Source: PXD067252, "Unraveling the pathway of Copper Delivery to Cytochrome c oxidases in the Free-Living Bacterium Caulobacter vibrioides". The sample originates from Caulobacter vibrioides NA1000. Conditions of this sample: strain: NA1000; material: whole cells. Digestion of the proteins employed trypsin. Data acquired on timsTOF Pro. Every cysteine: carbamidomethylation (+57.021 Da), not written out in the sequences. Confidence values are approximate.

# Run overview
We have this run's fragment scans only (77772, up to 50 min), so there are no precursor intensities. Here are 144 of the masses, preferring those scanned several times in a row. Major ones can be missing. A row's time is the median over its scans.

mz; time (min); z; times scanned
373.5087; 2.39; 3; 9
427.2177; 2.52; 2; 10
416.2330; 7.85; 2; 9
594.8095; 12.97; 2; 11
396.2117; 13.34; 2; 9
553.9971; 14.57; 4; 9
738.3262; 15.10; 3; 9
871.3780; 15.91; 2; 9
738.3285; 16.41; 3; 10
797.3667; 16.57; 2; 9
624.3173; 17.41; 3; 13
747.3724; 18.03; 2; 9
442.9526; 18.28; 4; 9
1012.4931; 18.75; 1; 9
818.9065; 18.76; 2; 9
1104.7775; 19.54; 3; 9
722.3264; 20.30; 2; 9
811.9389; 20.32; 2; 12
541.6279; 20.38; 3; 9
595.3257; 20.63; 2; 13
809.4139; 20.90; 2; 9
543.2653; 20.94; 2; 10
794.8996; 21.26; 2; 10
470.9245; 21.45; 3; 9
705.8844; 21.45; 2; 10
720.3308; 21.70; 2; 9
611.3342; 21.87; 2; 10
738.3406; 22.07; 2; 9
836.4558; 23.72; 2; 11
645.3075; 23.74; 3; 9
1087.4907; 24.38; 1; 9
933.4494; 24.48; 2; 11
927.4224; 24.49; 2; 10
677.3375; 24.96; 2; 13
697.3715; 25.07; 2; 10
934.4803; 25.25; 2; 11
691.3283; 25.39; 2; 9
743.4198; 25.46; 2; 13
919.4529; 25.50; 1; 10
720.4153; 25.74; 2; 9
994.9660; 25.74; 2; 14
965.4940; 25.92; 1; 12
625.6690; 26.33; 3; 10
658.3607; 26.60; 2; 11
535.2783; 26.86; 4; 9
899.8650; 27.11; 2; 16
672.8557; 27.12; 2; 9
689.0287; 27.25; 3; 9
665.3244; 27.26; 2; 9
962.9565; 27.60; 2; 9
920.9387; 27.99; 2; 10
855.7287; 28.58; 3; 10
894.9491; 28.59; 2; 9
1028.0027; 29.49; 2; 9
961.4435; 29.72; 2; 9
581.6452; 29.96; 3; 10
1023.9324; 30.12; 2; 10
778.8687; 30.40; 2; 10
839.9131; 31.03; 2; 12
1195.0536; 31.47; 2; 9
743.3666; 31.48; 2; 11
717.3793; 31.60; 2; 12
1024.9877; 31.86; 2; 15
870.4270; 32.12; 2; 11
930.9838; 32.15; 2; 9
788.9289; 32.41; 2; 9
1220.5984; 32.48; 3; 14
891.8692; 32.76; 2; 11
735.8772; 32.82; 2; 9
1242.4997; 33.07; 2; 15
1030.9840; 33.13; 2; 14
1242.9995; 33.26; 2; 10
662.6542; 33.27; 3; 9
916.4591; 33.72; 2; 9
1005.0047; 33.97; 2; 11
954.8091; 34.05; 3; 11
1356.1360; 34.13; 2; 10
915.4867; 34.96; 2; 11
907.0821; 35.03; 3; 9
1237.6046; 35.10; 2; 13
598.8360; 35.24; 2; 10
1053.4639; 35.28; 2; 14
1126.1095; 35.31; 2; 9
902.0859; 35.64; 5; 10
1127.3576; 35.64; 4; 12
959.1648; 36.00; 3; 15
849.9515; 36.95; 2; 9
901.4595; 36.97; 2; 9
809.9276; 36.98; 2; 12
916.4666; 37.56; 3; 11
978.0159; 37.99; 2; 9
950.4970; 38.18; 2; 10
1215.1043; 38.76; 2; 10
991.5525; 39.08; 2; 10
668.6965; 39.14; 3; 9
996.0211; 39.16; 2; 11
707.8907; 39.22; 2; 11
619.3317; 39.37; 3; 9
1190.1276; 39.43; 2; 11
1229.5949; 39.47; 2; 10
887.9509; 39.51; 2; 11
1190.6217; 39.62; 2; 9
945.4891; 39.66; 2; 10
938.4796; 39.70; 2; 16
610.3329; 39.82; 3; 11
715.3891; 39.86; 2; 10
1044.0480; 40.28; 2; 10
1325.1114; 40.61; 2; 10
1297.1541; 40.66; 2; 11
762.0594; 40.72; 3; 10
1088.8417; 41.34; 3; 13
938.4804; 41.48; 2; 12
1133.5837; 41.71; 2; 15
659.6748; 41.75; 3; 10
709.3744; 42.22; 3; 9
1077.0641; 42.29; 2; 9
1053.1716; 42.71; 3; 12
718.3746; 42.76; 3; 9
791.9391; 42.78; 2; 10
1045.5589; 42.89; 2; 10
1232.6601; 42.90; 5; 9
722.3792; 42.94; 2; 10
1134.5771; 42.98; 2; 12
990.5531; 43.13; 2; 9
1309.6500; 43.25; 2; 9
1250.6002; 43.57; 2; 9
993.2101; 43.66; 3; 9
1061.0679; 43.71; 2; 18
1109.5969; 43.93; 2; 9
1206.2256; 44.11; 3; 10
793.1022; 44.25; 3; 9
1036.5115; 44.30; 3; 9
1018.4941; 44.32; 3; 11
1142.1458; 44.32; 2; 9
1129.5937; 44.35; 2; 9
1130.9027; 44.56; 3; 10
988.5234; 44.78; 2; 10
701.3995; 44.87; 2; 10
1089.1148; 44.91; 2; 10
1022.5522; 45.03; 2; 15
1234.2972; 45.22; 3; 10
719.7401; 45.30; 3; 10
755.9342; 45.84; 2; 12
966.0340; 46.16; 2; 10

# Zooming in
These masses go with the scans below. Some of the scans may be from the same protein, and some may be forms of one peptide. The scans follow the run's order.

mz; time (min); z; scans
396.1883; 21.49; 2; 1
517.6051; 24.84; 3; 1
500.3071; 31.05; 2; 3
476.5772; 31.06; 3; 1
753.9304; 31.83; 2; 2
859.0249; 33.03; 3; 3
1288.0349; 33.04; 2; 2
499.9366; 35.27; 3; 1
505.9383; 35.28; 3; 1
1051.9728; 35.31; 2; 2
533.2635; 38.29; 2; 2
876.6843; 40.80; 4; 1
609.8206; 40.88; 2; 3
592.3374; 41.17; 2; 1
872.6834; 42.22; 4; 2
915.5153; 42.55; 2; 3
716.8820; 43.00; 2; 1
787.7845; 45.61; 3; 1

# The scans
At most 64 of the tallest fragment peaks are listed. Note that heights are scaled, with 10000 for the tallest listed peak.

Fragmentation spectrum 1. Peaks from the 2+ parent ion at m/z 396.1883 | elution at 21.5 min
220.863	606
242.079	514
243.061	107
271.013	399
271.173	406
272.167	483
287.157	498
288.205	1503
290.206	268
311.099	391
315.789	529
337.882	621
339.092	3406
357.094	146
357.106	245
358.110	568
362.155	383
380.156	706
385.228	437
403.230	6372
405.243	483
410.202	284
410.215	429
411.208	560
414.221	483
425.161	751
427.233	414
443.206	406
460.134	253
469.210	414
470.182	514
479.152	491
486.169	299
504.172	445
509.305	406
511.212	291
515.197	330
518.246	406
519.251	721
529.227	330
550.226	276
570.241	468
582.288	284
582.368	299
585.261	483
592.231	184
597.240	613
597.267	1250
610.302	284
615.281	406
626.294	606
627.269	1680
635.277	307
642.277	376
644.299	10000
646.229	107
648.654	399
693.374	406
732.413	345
Annotation: nothing assigned
Match: no peptide assigned

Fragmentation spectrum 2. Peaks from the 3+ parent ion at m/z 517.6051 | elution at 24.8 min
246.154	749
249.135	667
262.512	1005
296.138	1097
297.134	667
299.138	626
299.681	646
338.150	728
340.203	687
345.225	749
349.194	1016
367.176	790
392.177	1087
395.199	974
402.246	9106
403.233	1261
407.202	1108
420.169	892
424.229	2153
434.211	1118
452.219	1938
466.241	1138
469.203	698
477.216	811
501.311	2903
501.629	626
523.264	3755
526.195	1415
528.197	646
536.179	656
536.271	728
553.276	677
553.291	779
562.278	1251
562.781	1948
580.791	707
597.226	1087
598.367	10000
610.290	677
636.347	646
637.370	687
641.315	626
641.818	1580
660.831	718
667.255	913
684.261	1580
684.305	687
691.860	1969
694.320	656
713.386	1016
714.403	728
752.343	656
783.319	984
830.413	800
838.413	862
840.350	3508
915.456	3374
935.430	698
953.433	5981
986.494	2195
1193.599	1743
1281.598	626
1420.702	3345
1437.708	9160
Annotation: y2 = 246.15 | y3 = 345.23 | y4 = 402.25 | y5 = 501.31 | y6 = 598.37 | y7 = 713.39 | y9 = 915.46 | y10 = 986.49 | y11++ = 562.28 | y13 = 1281.60 | y13++ = 641.32 | y15 = 1437.71 | b7 = 636.35 | b9 = 838.41 | b10 = 953.43 | b10++ = 477.22 | y11-H2O++ = 553.28 | y15-NH3 = 1420.70 | b10-H2O = 935.43 | int SAH = 296.14
Match: IGVSAHASDDPVGVAR [99%]
From: Bifunctional regulator KidO (kidO, A0A0H3CDS3)

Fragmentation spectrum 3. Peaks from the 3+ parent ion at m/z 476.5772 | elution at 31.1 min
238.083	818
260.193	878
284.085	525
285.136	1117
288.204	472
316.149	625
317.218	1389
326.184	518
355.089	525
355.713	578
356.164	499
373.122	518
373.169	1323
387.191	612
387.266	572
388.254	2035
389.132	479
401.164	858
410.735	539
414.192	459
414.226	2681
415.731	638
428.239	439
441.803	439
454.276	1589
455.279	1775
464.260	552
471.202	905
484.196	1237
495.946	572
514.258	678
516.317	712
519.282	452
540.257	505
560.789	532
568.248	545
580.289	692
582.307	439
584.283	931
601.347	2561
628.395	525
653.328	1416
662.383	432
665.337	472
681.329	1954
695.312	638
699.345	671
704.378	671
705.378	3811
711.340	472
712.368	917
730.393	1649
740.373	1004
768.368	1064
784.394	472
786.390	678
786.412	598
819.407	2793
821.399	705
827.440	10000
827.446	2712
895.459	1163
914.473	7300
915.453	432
Annotation: y2 = 260.19 | y3 = 317.22 | y4 = 454.28 | y5 = 601.35 | y6 = 730.39 | y7 = 827.44 | y7++ = 414.23 | y8 = 914.47 | b4 = 401.16 | b5 = 514.26 | y6-H2O = 712.37 | a4 = 373.17 | int DLS = 316.15 | int EFHG = 471.20 | int PEFHG = 568.25
Match: VEGDLSPEFHGLK [99%]
From: Methyl-accepting chemotaxis protein McpM (CC_2317, Q9A5Y0)

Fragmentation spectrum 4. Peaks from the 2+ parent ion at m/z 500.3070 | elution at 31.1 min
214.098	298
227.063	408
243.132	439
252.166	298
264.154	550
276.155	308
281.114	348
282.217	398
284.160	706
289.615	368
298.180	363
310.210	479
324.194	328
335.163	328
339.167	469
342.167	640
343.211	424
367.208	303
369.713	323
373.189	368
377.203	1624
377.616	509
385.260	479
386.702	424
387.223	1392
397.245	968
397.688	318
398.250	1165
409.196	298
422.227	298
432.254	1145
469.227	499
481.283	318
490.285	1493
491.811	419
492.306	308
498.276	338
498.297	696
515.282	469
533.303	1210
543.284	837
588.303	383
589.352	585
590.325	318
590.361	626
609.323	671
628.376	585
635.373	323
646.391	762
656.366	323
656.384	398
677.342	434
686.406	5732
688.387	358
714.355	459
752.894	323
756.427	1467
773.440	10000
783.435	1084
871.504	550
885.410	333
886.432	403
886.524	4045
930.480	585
Annotation: y2 = 276.16 | y3 = 377.20 | y4 = 490.29 | y5 = 589.35 | y6 = 686.41 | y7 = 773.44 | y7++ = 387.22 | y8 = 886.52 | int SPV = 284.16 | int PVI = 310.21 | int LSPV = 397.25
Match: ILSPVITEK [99%]
From: Large ribosomal subunit protein uL23 (rplW, B8H4D6)

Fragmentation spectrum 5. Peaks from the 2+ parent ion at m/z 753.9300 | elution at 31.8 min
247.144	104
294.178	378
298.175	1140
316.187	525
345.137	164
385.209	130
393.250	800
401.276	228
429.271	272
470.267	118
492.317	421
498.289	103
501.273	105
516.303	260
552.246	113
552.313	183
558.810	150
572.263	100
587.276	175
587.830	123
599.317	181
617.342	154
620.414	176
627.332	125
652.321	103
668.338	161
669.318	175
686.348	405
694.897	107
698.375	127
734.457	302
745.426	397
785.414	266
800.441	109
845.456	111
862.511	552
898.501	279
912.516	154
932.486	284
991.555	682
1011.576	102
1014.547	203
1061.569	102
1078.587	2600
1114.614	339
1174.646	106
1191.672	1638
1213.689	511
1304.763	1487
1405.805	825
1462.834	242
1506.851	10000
Annotation: y2 = 294.18 | y3 = 393.25 | y4 = 492.32 | y5 = 620.41 | y6 = 734.46 | y7 = 862.51 | y8 = 991.56 | y9 = 1078.59 | y10 = 1191.67 | y11 = 1304.76 | y12 = 1405.81 | b3 = 316.19 | b4 = 429.27 | b5 = 516.30 | b10 = 1114.61 | b11 = 1213.69 | y9-NH3 = 1061.57 | y10-NH3 = 1174.65 | y10-NH3++ = 587.83 | y12-NH3++ = 694.90 | b3-H2O = 298.18 | b5-H2O = 498.29 | b6-H2O = 627.33 | a4 = 401.28 | p-NH3++ = 745.43 | p = 1506.85 | int VF = 247.14
Match: TTLLSEQNKVVFK [99%]
From: Large ribosomal subunit protein uL23 (rplW, B8H4D6)

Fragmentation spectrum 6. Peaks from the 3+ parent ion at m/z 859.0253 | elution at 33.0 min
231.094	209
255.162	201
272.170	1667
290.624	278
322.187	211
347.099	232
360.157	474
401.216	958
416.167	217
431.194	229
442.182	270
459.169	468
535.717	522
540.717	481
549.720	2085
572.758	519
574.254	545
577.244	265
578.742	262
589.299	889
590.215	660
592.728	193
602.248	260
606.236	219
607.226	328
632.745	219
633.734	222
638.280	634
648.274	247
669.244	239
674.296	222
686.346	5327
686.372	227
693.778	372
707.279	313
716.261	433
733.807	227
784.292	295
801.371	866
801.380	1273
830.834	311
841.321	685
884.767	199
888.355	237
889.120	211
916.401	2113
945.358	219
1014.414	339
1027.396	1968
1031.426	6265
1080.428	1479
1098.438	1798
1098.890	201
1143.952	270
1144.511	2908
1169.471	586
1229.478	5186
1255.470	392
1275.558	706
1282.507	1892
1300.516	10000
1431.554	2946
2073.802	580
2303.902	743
Annotation: y2 = 272.17 | y3 = 401.22 | y5 = 589.30 | y6 = 686.35 | y7 = 801.37 | y8 = 916.40 | y9 = 1031.43 | y10 = 1144.51 | y10++ = 572.76 | y11 = 1275.56 | y11++ = 638.28 | b7 = 841.32 | b9 = 1027.40 | b10 = 1098.44 | b10++ = 549.72 | b11 = 1229.48 | b12 = 1300.52 | b13 = 1431.55 | b17++ = 945.36 | b19 = 2073.80 | b21 = 2303.90 | y9-NH3 = 1014.41 | b5-NH3++ = 290.62 | b10-H2O = 1080.43 | b10-H2O++ = 540.72 | b11-H2O++ = 606.24 | b12-H2O = 1282.51 | b13-H2O++ = 707.28 | b21-NH3++ = 1143.95 | int MID = 360.16 | int AMID = 431.19 | int IDDD = 459.17
Match: EQTTHDEADAMAMIDDDPSTEPR [99%]
From: Integral membrane protein (CCNA_01295, A0A0H3C7S8)

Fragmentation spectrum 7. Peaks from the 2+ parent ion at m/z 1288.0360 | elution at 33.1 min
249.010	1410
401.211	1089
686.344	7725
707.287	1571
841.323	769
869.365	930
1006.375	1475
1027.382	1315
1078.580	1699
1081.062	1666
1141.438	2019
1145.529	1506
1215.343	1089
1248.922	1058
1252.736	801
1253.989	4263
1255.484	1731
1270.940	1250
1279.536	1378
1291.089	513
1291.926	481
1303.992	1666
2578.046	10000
The same neutral mass as scan 6, at another charge and at about the same time. Shared peaks include scan 6's b7, b9, y3 and y6.
Annotation: y3 = 401.21 | y6 = 686.34 | b7 = 841.32 | b9 = 1027.38 | b13-H2O++ = 707.29 | p-NH3++ = 1279.54
Match: EQTTHDEADAMAMIDDDPSTEPR [60%]
From: Integral membrane protein (CCNA_01295, A0A0H3C7S8), if the peptide is right

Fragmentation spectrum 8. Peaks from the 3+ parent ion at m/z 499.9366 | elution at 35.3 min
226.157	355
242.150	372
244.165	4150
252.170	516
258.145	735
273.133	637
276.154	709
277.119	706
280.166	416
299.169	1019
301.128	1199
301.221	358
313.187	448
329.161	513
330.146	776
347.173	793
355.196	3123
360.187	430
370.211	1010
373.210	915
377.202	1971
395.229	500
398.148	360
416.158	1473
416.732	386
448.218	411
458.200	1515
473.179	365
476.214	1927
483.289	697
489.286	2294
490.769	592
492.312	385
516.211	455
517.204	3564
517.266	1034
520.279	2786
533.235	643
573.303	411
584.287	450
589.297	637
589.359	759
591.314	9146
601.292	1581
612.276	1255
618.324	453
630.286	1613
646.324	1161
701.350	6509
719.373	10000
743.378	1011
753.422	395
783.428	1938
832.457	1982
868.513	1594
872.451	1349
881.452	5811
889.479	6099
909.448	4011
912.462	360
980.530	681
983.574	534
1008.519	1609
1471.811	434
Relative to scan 4, the neutral mass is about 498.19 Da heavier. The peaks in common include scan 4's y2, y3 and y5.
Annotation: y2 = 276.15 | y3 = 377.20 | y5 = 589.36 | y8 = 868.51 | b2 = 301.13 | b3 = 416.16 | b4 = 517.20 | b5 = 630.29 | b6 = 743.38 | b8 = 909.45 | b9 = 1008.52 | y2-H2O = 258.15 | b3-H2O = 398.15 | b5-H2O = 612.28 | a2 = 273.13 | a8 = 881.45 | int LS[Dehydrated]P = 280.17
Match: HYDTILS[Dehydrated]PVITEK [85%]
From: Large ribosomal subunit protein uL23 (rplW, B8H4D6)

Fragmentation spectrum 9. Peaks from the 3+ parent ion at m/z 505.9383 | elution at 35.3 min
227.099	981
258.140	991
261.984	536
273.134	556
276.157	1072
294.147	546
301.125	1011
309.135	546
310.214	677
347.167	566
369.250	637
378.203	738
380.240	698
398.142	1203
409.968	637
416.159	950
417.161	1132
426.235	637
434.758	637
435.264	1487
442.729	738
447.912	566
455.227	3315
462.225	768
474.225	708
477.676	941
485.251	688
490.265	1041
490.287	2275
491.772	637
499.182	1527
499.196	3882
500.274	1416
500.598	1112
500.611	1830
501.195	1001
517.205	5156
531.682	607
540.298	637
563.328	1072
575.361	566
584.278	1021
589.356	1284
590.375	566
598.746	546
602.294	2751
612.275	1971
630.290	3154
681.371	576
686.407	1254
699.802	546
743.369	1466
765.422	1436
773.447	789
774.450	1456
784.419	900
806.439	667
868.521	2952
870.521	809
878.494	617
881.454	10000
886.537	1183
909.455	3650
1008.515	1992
Compared with scan 8, the neutral mass is about 18.01 Da heavier. Shared peaks include scan 8's b2, b3, b4, b5, b6, y2 and y5. Shifted by that mass: that scan's y8 to 886.54.
Annotation: y2 = 276.16 | y4 = 490.29 | y5 = 589.36 | y6 = 686.41 | y7 = 773.45 | y8 = 886.54 | b2 = 301.13 | b3 = 416.16 | b4 = 517.21 | b5 = 630.29 | b6 = 743.37 | y2-H2O = 258.14 | y8-H2O = 868.52 | y8-H2O++ = 434.76 | y12-NH3++ = 681.37 | b3-H2O = 398.14 | b4-H2O = 499.20 | b5-H2O = 612.28 | b8-H2O = 909.46 | b8-H2O++ = 455.23 | b9-H2O = 1008.52 | a2 = 273.13 | a5 = 602.29 | p-NH3+++ = 500.27 | int PVI = 310.21 | p-NH3+++ iso1 = 500.61
Match: HYDTILSPVITEK [99%]
From: Large ribosomal subunit protein uL23 (rplW, B8H4D6)

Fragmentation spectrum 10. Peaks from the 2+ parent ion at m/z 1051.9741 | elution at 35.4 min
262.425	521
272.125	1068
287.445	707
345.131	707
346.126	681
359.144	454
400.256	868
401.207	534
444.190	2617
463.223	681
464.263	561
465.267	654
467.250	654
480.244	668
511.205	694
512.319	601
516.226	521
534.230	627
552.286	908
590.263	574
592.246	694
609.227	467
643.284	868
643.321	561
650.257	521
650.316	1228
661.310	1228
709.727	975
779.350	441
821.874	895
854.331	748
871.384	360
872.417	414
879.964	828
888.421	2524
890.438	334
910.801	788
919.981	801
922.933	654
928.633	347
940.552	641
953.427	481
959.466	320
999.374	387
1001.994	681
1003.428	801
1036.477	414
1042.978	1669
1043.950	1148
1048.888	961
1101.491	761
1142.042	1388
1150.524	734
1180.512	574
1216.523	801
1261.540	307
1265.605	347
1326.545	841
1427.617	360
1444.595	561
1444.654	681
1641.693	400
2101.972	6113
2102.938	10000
Annotation: y6 = 650.32 | y7 = 779.35 | y9 = 953.43 | b5 = 590.26 | b6 = 661.31 | b8 = 888.42 | b10 = 1150.52 | y4-CH4SO = 400.26 | b4-H2O = 444.19 | b6-H2O = 643.28 | b8-NH3 = 871.38 | p-H2O++ = 1042.98 | p = 2102.94 | int LDFS = 463.22
Match: TCTVQANLDFSSEADM[Oxidation]VAK [90%]
From: Glutamate--cysteine ligase (CCNA_03527, A0A0H3CDJ0)

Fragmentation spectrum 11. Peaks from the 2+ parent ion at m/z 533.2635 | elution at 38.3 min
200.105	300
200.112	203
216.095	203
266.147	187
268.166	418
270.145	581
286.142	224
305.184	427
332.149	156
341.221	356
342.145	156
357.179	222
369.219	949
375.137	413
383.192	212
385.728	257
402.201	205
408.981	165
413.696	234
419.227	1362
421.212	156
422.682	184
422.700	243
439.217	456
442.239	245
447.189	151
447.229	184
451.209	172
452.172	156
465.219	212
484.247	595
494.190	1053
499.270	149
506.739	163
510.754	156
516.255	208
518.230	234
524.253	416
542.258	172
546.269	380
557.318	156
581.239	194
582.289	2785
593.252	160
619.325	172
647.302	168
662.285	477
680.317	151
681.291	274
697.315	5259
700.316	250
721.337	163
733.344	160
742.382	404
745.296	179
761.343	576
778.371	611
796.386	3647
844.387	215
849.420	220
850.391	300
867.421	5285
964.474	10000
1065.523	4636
Annotation: nothing assigned
Match: no reliable match

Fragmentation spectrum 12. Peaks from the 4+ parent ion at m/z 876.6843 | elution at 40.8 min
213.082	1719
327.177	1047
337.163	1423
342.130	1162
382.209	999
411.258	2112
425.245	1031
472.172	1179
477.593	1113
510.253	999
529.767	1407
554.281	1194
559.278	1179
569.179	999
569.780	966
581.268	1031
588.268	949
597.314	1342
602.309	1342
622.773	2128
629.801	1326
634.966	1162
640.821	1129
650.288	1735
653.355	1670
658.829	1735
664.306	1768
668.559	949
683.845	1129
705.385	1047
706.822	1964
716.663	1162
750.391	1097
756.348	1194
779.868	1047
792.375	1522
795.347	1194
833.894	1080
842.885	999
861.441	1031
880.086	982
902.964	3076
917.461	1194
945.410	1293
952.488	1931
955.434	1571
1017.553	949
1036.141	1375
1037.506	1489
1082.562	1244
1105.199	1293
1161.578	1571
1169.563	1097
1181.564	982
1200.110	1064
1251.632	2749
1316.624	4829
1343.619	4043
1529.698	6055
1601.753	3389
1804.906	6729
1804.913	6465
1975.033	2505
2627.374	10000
Annotation: y5 = 597.31 | y9 = 1037.51 | y10++ = 569.78 | y11 = 1251.63 | y12++ = 683.85 | y16 = 1804.91 | y16++ = 902.96 | y16+++ = 602.31 | y17++ = 952.49 | y18 = 1975.03 | b11 = 1181.56 | b14 = 1529.70 | y9-H2O++ = 510.25 | b12-NH3++ = 664.31 | b14-H2O++ = 756.35 | b15-NH3++ = 792.38 | int AQH = 337.16 | int PDE = 342.13 | int PDLID = 554.28
Match: SVVM[Oxidation]DLNHTPAYNAAVPDLIDITPDEVAQHNK [90%]
From: Integral membrane protein (CCNA_01295, A0A0H3C7S8)

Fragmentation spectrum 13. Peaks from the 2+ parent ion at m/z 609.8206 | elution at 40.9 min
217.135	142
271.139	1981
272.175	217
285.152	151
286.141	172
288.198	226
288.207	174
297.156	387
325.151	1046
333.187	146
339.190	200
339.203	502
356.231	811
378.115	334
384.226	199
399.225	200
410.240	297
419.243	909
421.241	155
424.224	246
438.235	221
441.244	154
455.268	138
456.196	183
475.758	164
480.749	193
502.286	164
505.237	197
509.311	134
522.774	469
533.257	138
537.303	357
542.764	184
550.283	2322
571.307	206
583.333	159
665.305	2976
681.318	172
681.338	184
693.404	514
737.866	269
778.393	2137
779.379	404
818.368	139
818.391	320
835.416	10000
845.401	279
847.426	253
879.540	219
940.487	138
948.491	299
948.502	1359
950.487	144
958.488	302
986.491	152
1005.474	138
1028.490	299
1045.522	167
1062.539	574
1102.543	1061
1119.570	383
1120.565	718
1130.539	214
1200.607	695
Annotation: y2 = 288.21 | y3 = 419.24 | y4 = 550.28 | y5 = 665.31 | y6 = 778.39 | y7 = 835.42 | y8 = 948.50 | y9 = 1062.54 | y10 = 1119.57 | b3 = 271.14 | b4 = 384.23 | b5 = 441.24 | y4-NH3 = 533.26 | y7-NH3 = 818.39 | y9-NH3 = 1045.52 | y9-H2O++ = 522.77 | y10-NH3 = 1102.54 | b5-NH3 = 424.22 | b6-NH3 = 537.30 | a4 = 356.23 | int GLD = 286.14 | int DMM = 378.12 | int LGLD = 399.23
Match: VGNLGLDMMLR [99%]
From: Glutamate--cysteine ligase (CCNA_03527, A0A0H3CDJ0)

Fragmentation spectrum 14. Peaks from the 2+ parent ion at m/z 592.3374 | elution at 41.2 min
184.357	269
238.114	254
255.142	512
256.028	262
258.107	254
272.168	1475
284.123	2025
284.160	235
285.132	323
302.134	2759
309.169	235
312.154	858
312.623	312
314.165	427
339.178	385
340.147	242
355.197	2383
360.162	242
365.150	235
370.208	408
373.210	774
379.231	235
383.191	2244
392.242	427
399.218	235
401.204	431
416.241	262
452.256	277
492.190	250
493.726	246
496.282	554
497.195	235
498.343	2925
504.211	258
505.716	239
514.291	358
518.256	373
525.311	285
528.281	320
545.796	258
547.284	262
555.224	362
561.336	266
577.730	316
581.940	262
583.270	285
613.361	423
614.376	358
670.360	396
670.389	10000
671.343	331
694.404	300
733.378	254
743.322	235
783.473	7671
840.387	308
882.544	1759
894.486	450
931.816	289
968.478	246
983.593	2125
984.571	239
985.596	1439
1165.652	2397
Annotation: y2 = 272.17 | y4 = 498.34 | y5 = 613.36 | y6 = 670.39 | y7 = 783.47 | y7++ = 392.24 | y8 = 882.54 | y9 = 983.59 | b3 = 302.13 | b4 = 401.20 | b5 = 514.29 | y2-NH3 = 255.14 | b3-H2O = 284.12 | b4-H2O = 383.19 | b5-H2O = 496.28 | b9-H2O = 894.49 | a4 = 373.21
Match: AETVLGDLIPR [99%]
From: Bifunctional regulator KidO (kidO, A0A0H3CDS3)

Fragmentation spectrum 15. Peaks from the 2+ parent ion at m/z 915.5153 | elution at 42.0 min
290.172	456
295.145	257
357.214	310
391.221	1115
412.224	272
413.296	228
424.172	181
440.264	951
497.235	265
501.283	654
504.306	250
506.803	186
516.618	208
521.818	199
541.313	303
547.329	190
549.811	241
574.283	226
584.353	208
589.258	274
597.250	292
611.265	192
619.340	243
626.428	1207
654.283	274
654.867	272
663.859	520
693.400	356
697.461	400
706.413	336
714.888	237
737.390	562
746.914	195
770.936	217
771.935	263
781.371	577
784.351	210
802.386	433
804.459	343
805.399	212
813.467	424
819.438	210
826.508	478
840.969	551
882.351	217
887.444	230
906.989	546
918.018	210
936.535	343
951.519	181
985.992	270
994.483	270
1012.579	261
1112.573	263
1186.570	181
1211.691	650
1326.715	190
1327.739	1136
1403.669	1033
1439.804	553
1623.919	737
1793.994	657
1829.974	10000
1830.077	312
Annotation: y3 = 290.17 | y4 = 391.22 | y5 = 504.31 | y6 = 619.34 | y8 = 819.44 | b6 = 626.43 | b7 = 697.46 | b8 = 826.51 | b11++ = 549.81 | b12 = 1211.69 | b13 = 1326.72 | b13++ = 663.86 | b14 = 1439.80 | b15++ = 770.94 | b13-H2O++ = 654.87 | b16-H2O = 1623.92 | b17-H2O++ = 840.97 | p-NH3++ = 906.99
Match: KAIVTLAEGQSIDITTGL [99%]
From: Large ribosomal subunit protein uL23 (rplW, B8H4D6)

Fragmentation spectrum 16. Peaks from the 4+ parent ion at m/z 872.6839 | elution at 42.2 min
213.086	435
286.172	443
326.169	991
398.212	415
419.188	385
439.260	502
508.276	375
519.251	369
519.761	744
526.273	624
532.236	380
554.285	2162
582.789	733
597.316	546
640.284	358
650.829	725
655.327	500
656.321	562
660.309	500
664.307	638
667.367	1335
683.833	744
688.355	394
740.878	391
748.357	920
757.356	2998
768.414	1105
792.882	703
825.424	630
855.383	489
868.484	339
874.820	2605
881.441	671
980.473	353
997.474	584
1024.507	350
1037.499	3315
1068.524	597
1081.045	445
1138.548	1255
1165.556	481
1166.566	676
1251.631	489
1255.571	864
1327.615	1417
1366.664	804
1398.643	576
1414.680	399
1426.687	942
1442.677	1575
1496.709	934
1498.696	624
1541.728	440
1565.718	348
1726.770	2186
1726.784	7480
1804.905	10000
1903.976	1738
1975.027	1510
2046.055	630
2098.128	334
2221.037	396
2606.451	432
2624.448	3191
Compared with scan 12, this peptide measures about 16.00 Da lighter. The peaks in common include scan 12's y5, y9, y11, y12++, y16 and y18. Moved by the same mass: scan 12's b11 to 1165.56.
Annotation: y3 = 398.21 | y4 = 526.27 | y5 = 597.32 | y7 = 825.42 | y9 = 1037.50 | y9++ = 519.25 | y10 = 1138.55 | y11 = 1251.63 | y12 = 1366.66 | y12++ = 683.83 | y16 = 1804.91 | y17 = 1903.98 | y18 = 1975.03 | y19 = 2046.06 | y28+++ = 1024.51 | b3 = 286.17 | b5 = 532.24 | b9 = 997.47 | b11 = 1165.56 | b13 = 1442.68 | b14++ = 757.36 | b15++ = 792.88 | b14-NH3 = 1496.71 | b14-H2O++ = 748.36 | b22-H2O++ = 1166.57 | a13 = 1414.68 | int PD = 213.09 | int PDL = 326.17 | int PDLID = 554.29 | int PDLIDI = 667.37
Match: SVVMDLNHTPAYNAAVPDLIDITPDEVAQHNK [99%]
From: Integral membrane protein (CCNA_01295, A0A0H3C7S8)

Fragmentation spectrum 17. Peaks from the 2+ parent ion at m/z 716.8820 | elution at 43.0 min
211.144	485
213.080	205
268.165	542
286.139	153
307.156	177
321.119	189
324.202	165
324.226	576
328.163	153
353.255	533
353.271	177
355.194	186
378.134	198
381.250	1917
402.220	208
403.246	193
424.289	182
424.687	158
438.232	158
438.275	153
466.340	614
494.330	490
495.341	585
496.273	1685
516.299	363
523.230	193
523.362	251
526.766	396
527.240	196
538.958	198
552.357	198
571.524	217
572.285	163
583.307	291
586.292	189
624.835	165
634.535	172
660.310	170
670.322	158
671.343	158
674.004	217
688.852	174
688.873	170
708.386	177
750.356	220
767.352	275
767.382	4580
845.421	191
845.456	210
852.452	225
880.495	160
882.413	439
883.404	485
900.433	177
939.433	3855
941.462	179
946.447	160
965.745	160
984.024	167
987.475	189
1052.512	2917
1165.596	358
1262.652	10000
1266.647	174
Annotation: y5 = 670.32 | y6 = 767.38 | y7 = 882.41 | y8 = 939.43 | y9 = 1052.51 | y9++ = 526.77 | y10 = 1165.60 | y10++ = 583.31 | y11 = 1262.65 | b3 = 268.17 | b4 = 381.25 | b5 = 494.33 | y6-NH3 = 750.36 | a4 = 353.26 | a5 = 466.34 | int LP = 211.14 | int IGD = 286.14 | int LPL = 324.23 | int PLIGD = 496.27
Match: GLPLIGDPANFYR [99%]
From: Isoaspartyl peptidase (CCNA_00612, A0A0H3C7D4)

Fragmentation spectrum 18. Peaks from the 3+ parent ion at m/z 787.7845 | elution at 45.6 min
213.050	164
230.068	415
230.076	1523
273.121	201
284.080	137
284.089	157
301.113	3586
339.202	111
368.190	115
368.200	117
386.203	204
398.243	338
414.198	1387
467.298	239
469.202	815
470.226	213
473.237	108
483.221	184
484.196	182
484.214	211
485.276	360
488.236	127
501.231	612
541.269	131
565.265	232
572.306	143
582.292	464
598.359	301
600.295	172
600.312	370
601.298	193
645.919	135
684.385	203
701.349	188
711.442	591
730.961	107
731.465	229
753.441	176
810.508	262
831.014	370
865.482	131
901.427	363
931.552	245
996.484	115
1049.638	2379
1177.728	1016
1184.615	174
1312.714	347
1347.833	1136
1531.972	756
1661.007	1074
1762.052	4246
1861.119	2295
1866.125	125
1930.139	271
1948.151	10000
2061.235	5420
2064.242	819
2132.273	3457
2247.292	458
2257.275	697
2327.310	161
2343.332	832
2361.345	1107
Annotation: y4 = 398.24 | y5 = 485.28 | y6 = 598.36 | y7 = 711.44 | y8 = 810.51 | y11 = 1049.64 | y12 = 1177.73 | y13++ = 645.92 | y14 = 1347.83 | y15++ = 730.96 | y16 = 1531.97 | y17 = 1661.01 | y17++ = 831.01 | y18 = 1762.05 | y19 = 1861.12 | y20 = 1948.15 | y21 = 2061.24 | y22 = 2132.27 | y23 = 2247.29 | b2 = 230.08 | b3 = 301.11 | b4 = 414.20 | b5 = 501.23 | b6 = 600.30 | b7 = 701.35 | b9 = 901.43 | b12 = 1184.62 | b13 = 1312.71 | y20-H2O = 1930.14 | b2-NH3 = 213.05 | b3-NH3 = 284.09 | b5-H2O = 483.22 | b5-NH3 = 484.20 | b6-H2O = 582.29 | b10-H2O = 996.48 | a3 = 273.12 | a4 = 386.20 | a5 = 473.24 | a6 = 572.31 | p = 2361.35 | int PAAV = 339.20
Match: NDALSVTEALGLKPAAVLLSPGPK [99%]
From: Anthranilate synthase component II/para-aminobenzoate synthase glutamine amidotransferase component II (CCNA_01974, A0A0H3C7W3)

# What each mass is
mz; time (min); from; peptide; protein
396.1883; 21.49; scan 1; unknown; -
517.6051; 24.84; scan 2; IGVSAHASDDPVGVAR; kidO
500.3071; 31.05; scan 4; ILSPVITEK; rplW
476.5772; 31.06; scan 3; VEGDLSPEFHGLK; Methyl-accepting chemotaxis protein McpM (Q9A5Y0)
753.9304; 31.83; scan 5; TTLLSEQNKVVFK; rplW
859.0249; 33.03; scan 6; EQTTHDEADAMAMIDDDPSTEPR; Integral membrane protein (A0A0H3C7S8)
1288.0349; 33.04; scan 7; EQTTHDEADAMAMIDDDPSTEPR (uncertain); Integral membrane protein (A0A0H3C7S8), if the peptide is right
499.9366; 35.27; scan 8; HYDTILS[Dehydrated]PVITEK; rplW
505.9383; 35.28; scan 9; HYDTILSPVITEK; rplW
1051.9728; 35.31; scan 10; TCTVQANLDFSSEADM[Oxidation]VAK; Glutamate--cysteine ligase (A0A0H3CDJ0)
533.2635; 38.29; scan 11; unknown; -
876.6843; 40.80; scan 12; SVVM[Oxidation]DLNHTPAYNAAVPDLIDITPDEVAQHNK; Integral membrane protein (A0A0H3C7S8)
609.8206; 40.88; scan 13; VGNLGLDMMLR; Glutamate--cysteine ligase (A0A0H3CDJ0)
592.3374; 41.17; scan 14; AETVLGDLIPR; kidO
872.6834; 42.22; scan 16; SVVMDLNHTPAYNAAVPDLIDITPDEVAQHNK; Integral membrane protein (A0A0H3C7S8)
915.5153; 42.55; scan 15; KAIVTLAEGQSIDITTGL; rplW
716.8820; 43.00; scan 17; GLPLIGDPANFYR; Isoaspartyl peptidase (A0A0H3C7D4)
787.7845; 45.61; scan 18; NDALSVTEALGLKPAAVLLSPGPK; Anthranilate synthase component II/para-aminobenzoate synthase glutamine amidotransferase component II (A0A0H3C7W3)

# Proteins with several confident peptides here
- Scans 2 and 14: 2 peptides of Bifunctional regulator KidO (kidO, A0A0H3CDS3). These scans cover residues 58-68 and 139-154 of its 292 residues.
- Scans 4, 5, 8, 9 and 15: 4 peptides of Large ribosomal subunit protein uL23 (rplW, B8H4D6). These scans cover residues 7-32 and 81-98 of its 98 residues.
- Scans 6, 12 and 16: 2 peptides of Integral membrane protein (CCNA_01295, A0A0H3C7S8). These scans cover residues 101-123 and 213-244 of its 246 residues. Scan 7 may belong here too.
- Scans 10 and 13: 2 peptides of Glutamate--cysteine ligase (CCNA_03527, A0A0H3CDJ0). These scans cover residues 164-193 of its 453 residues.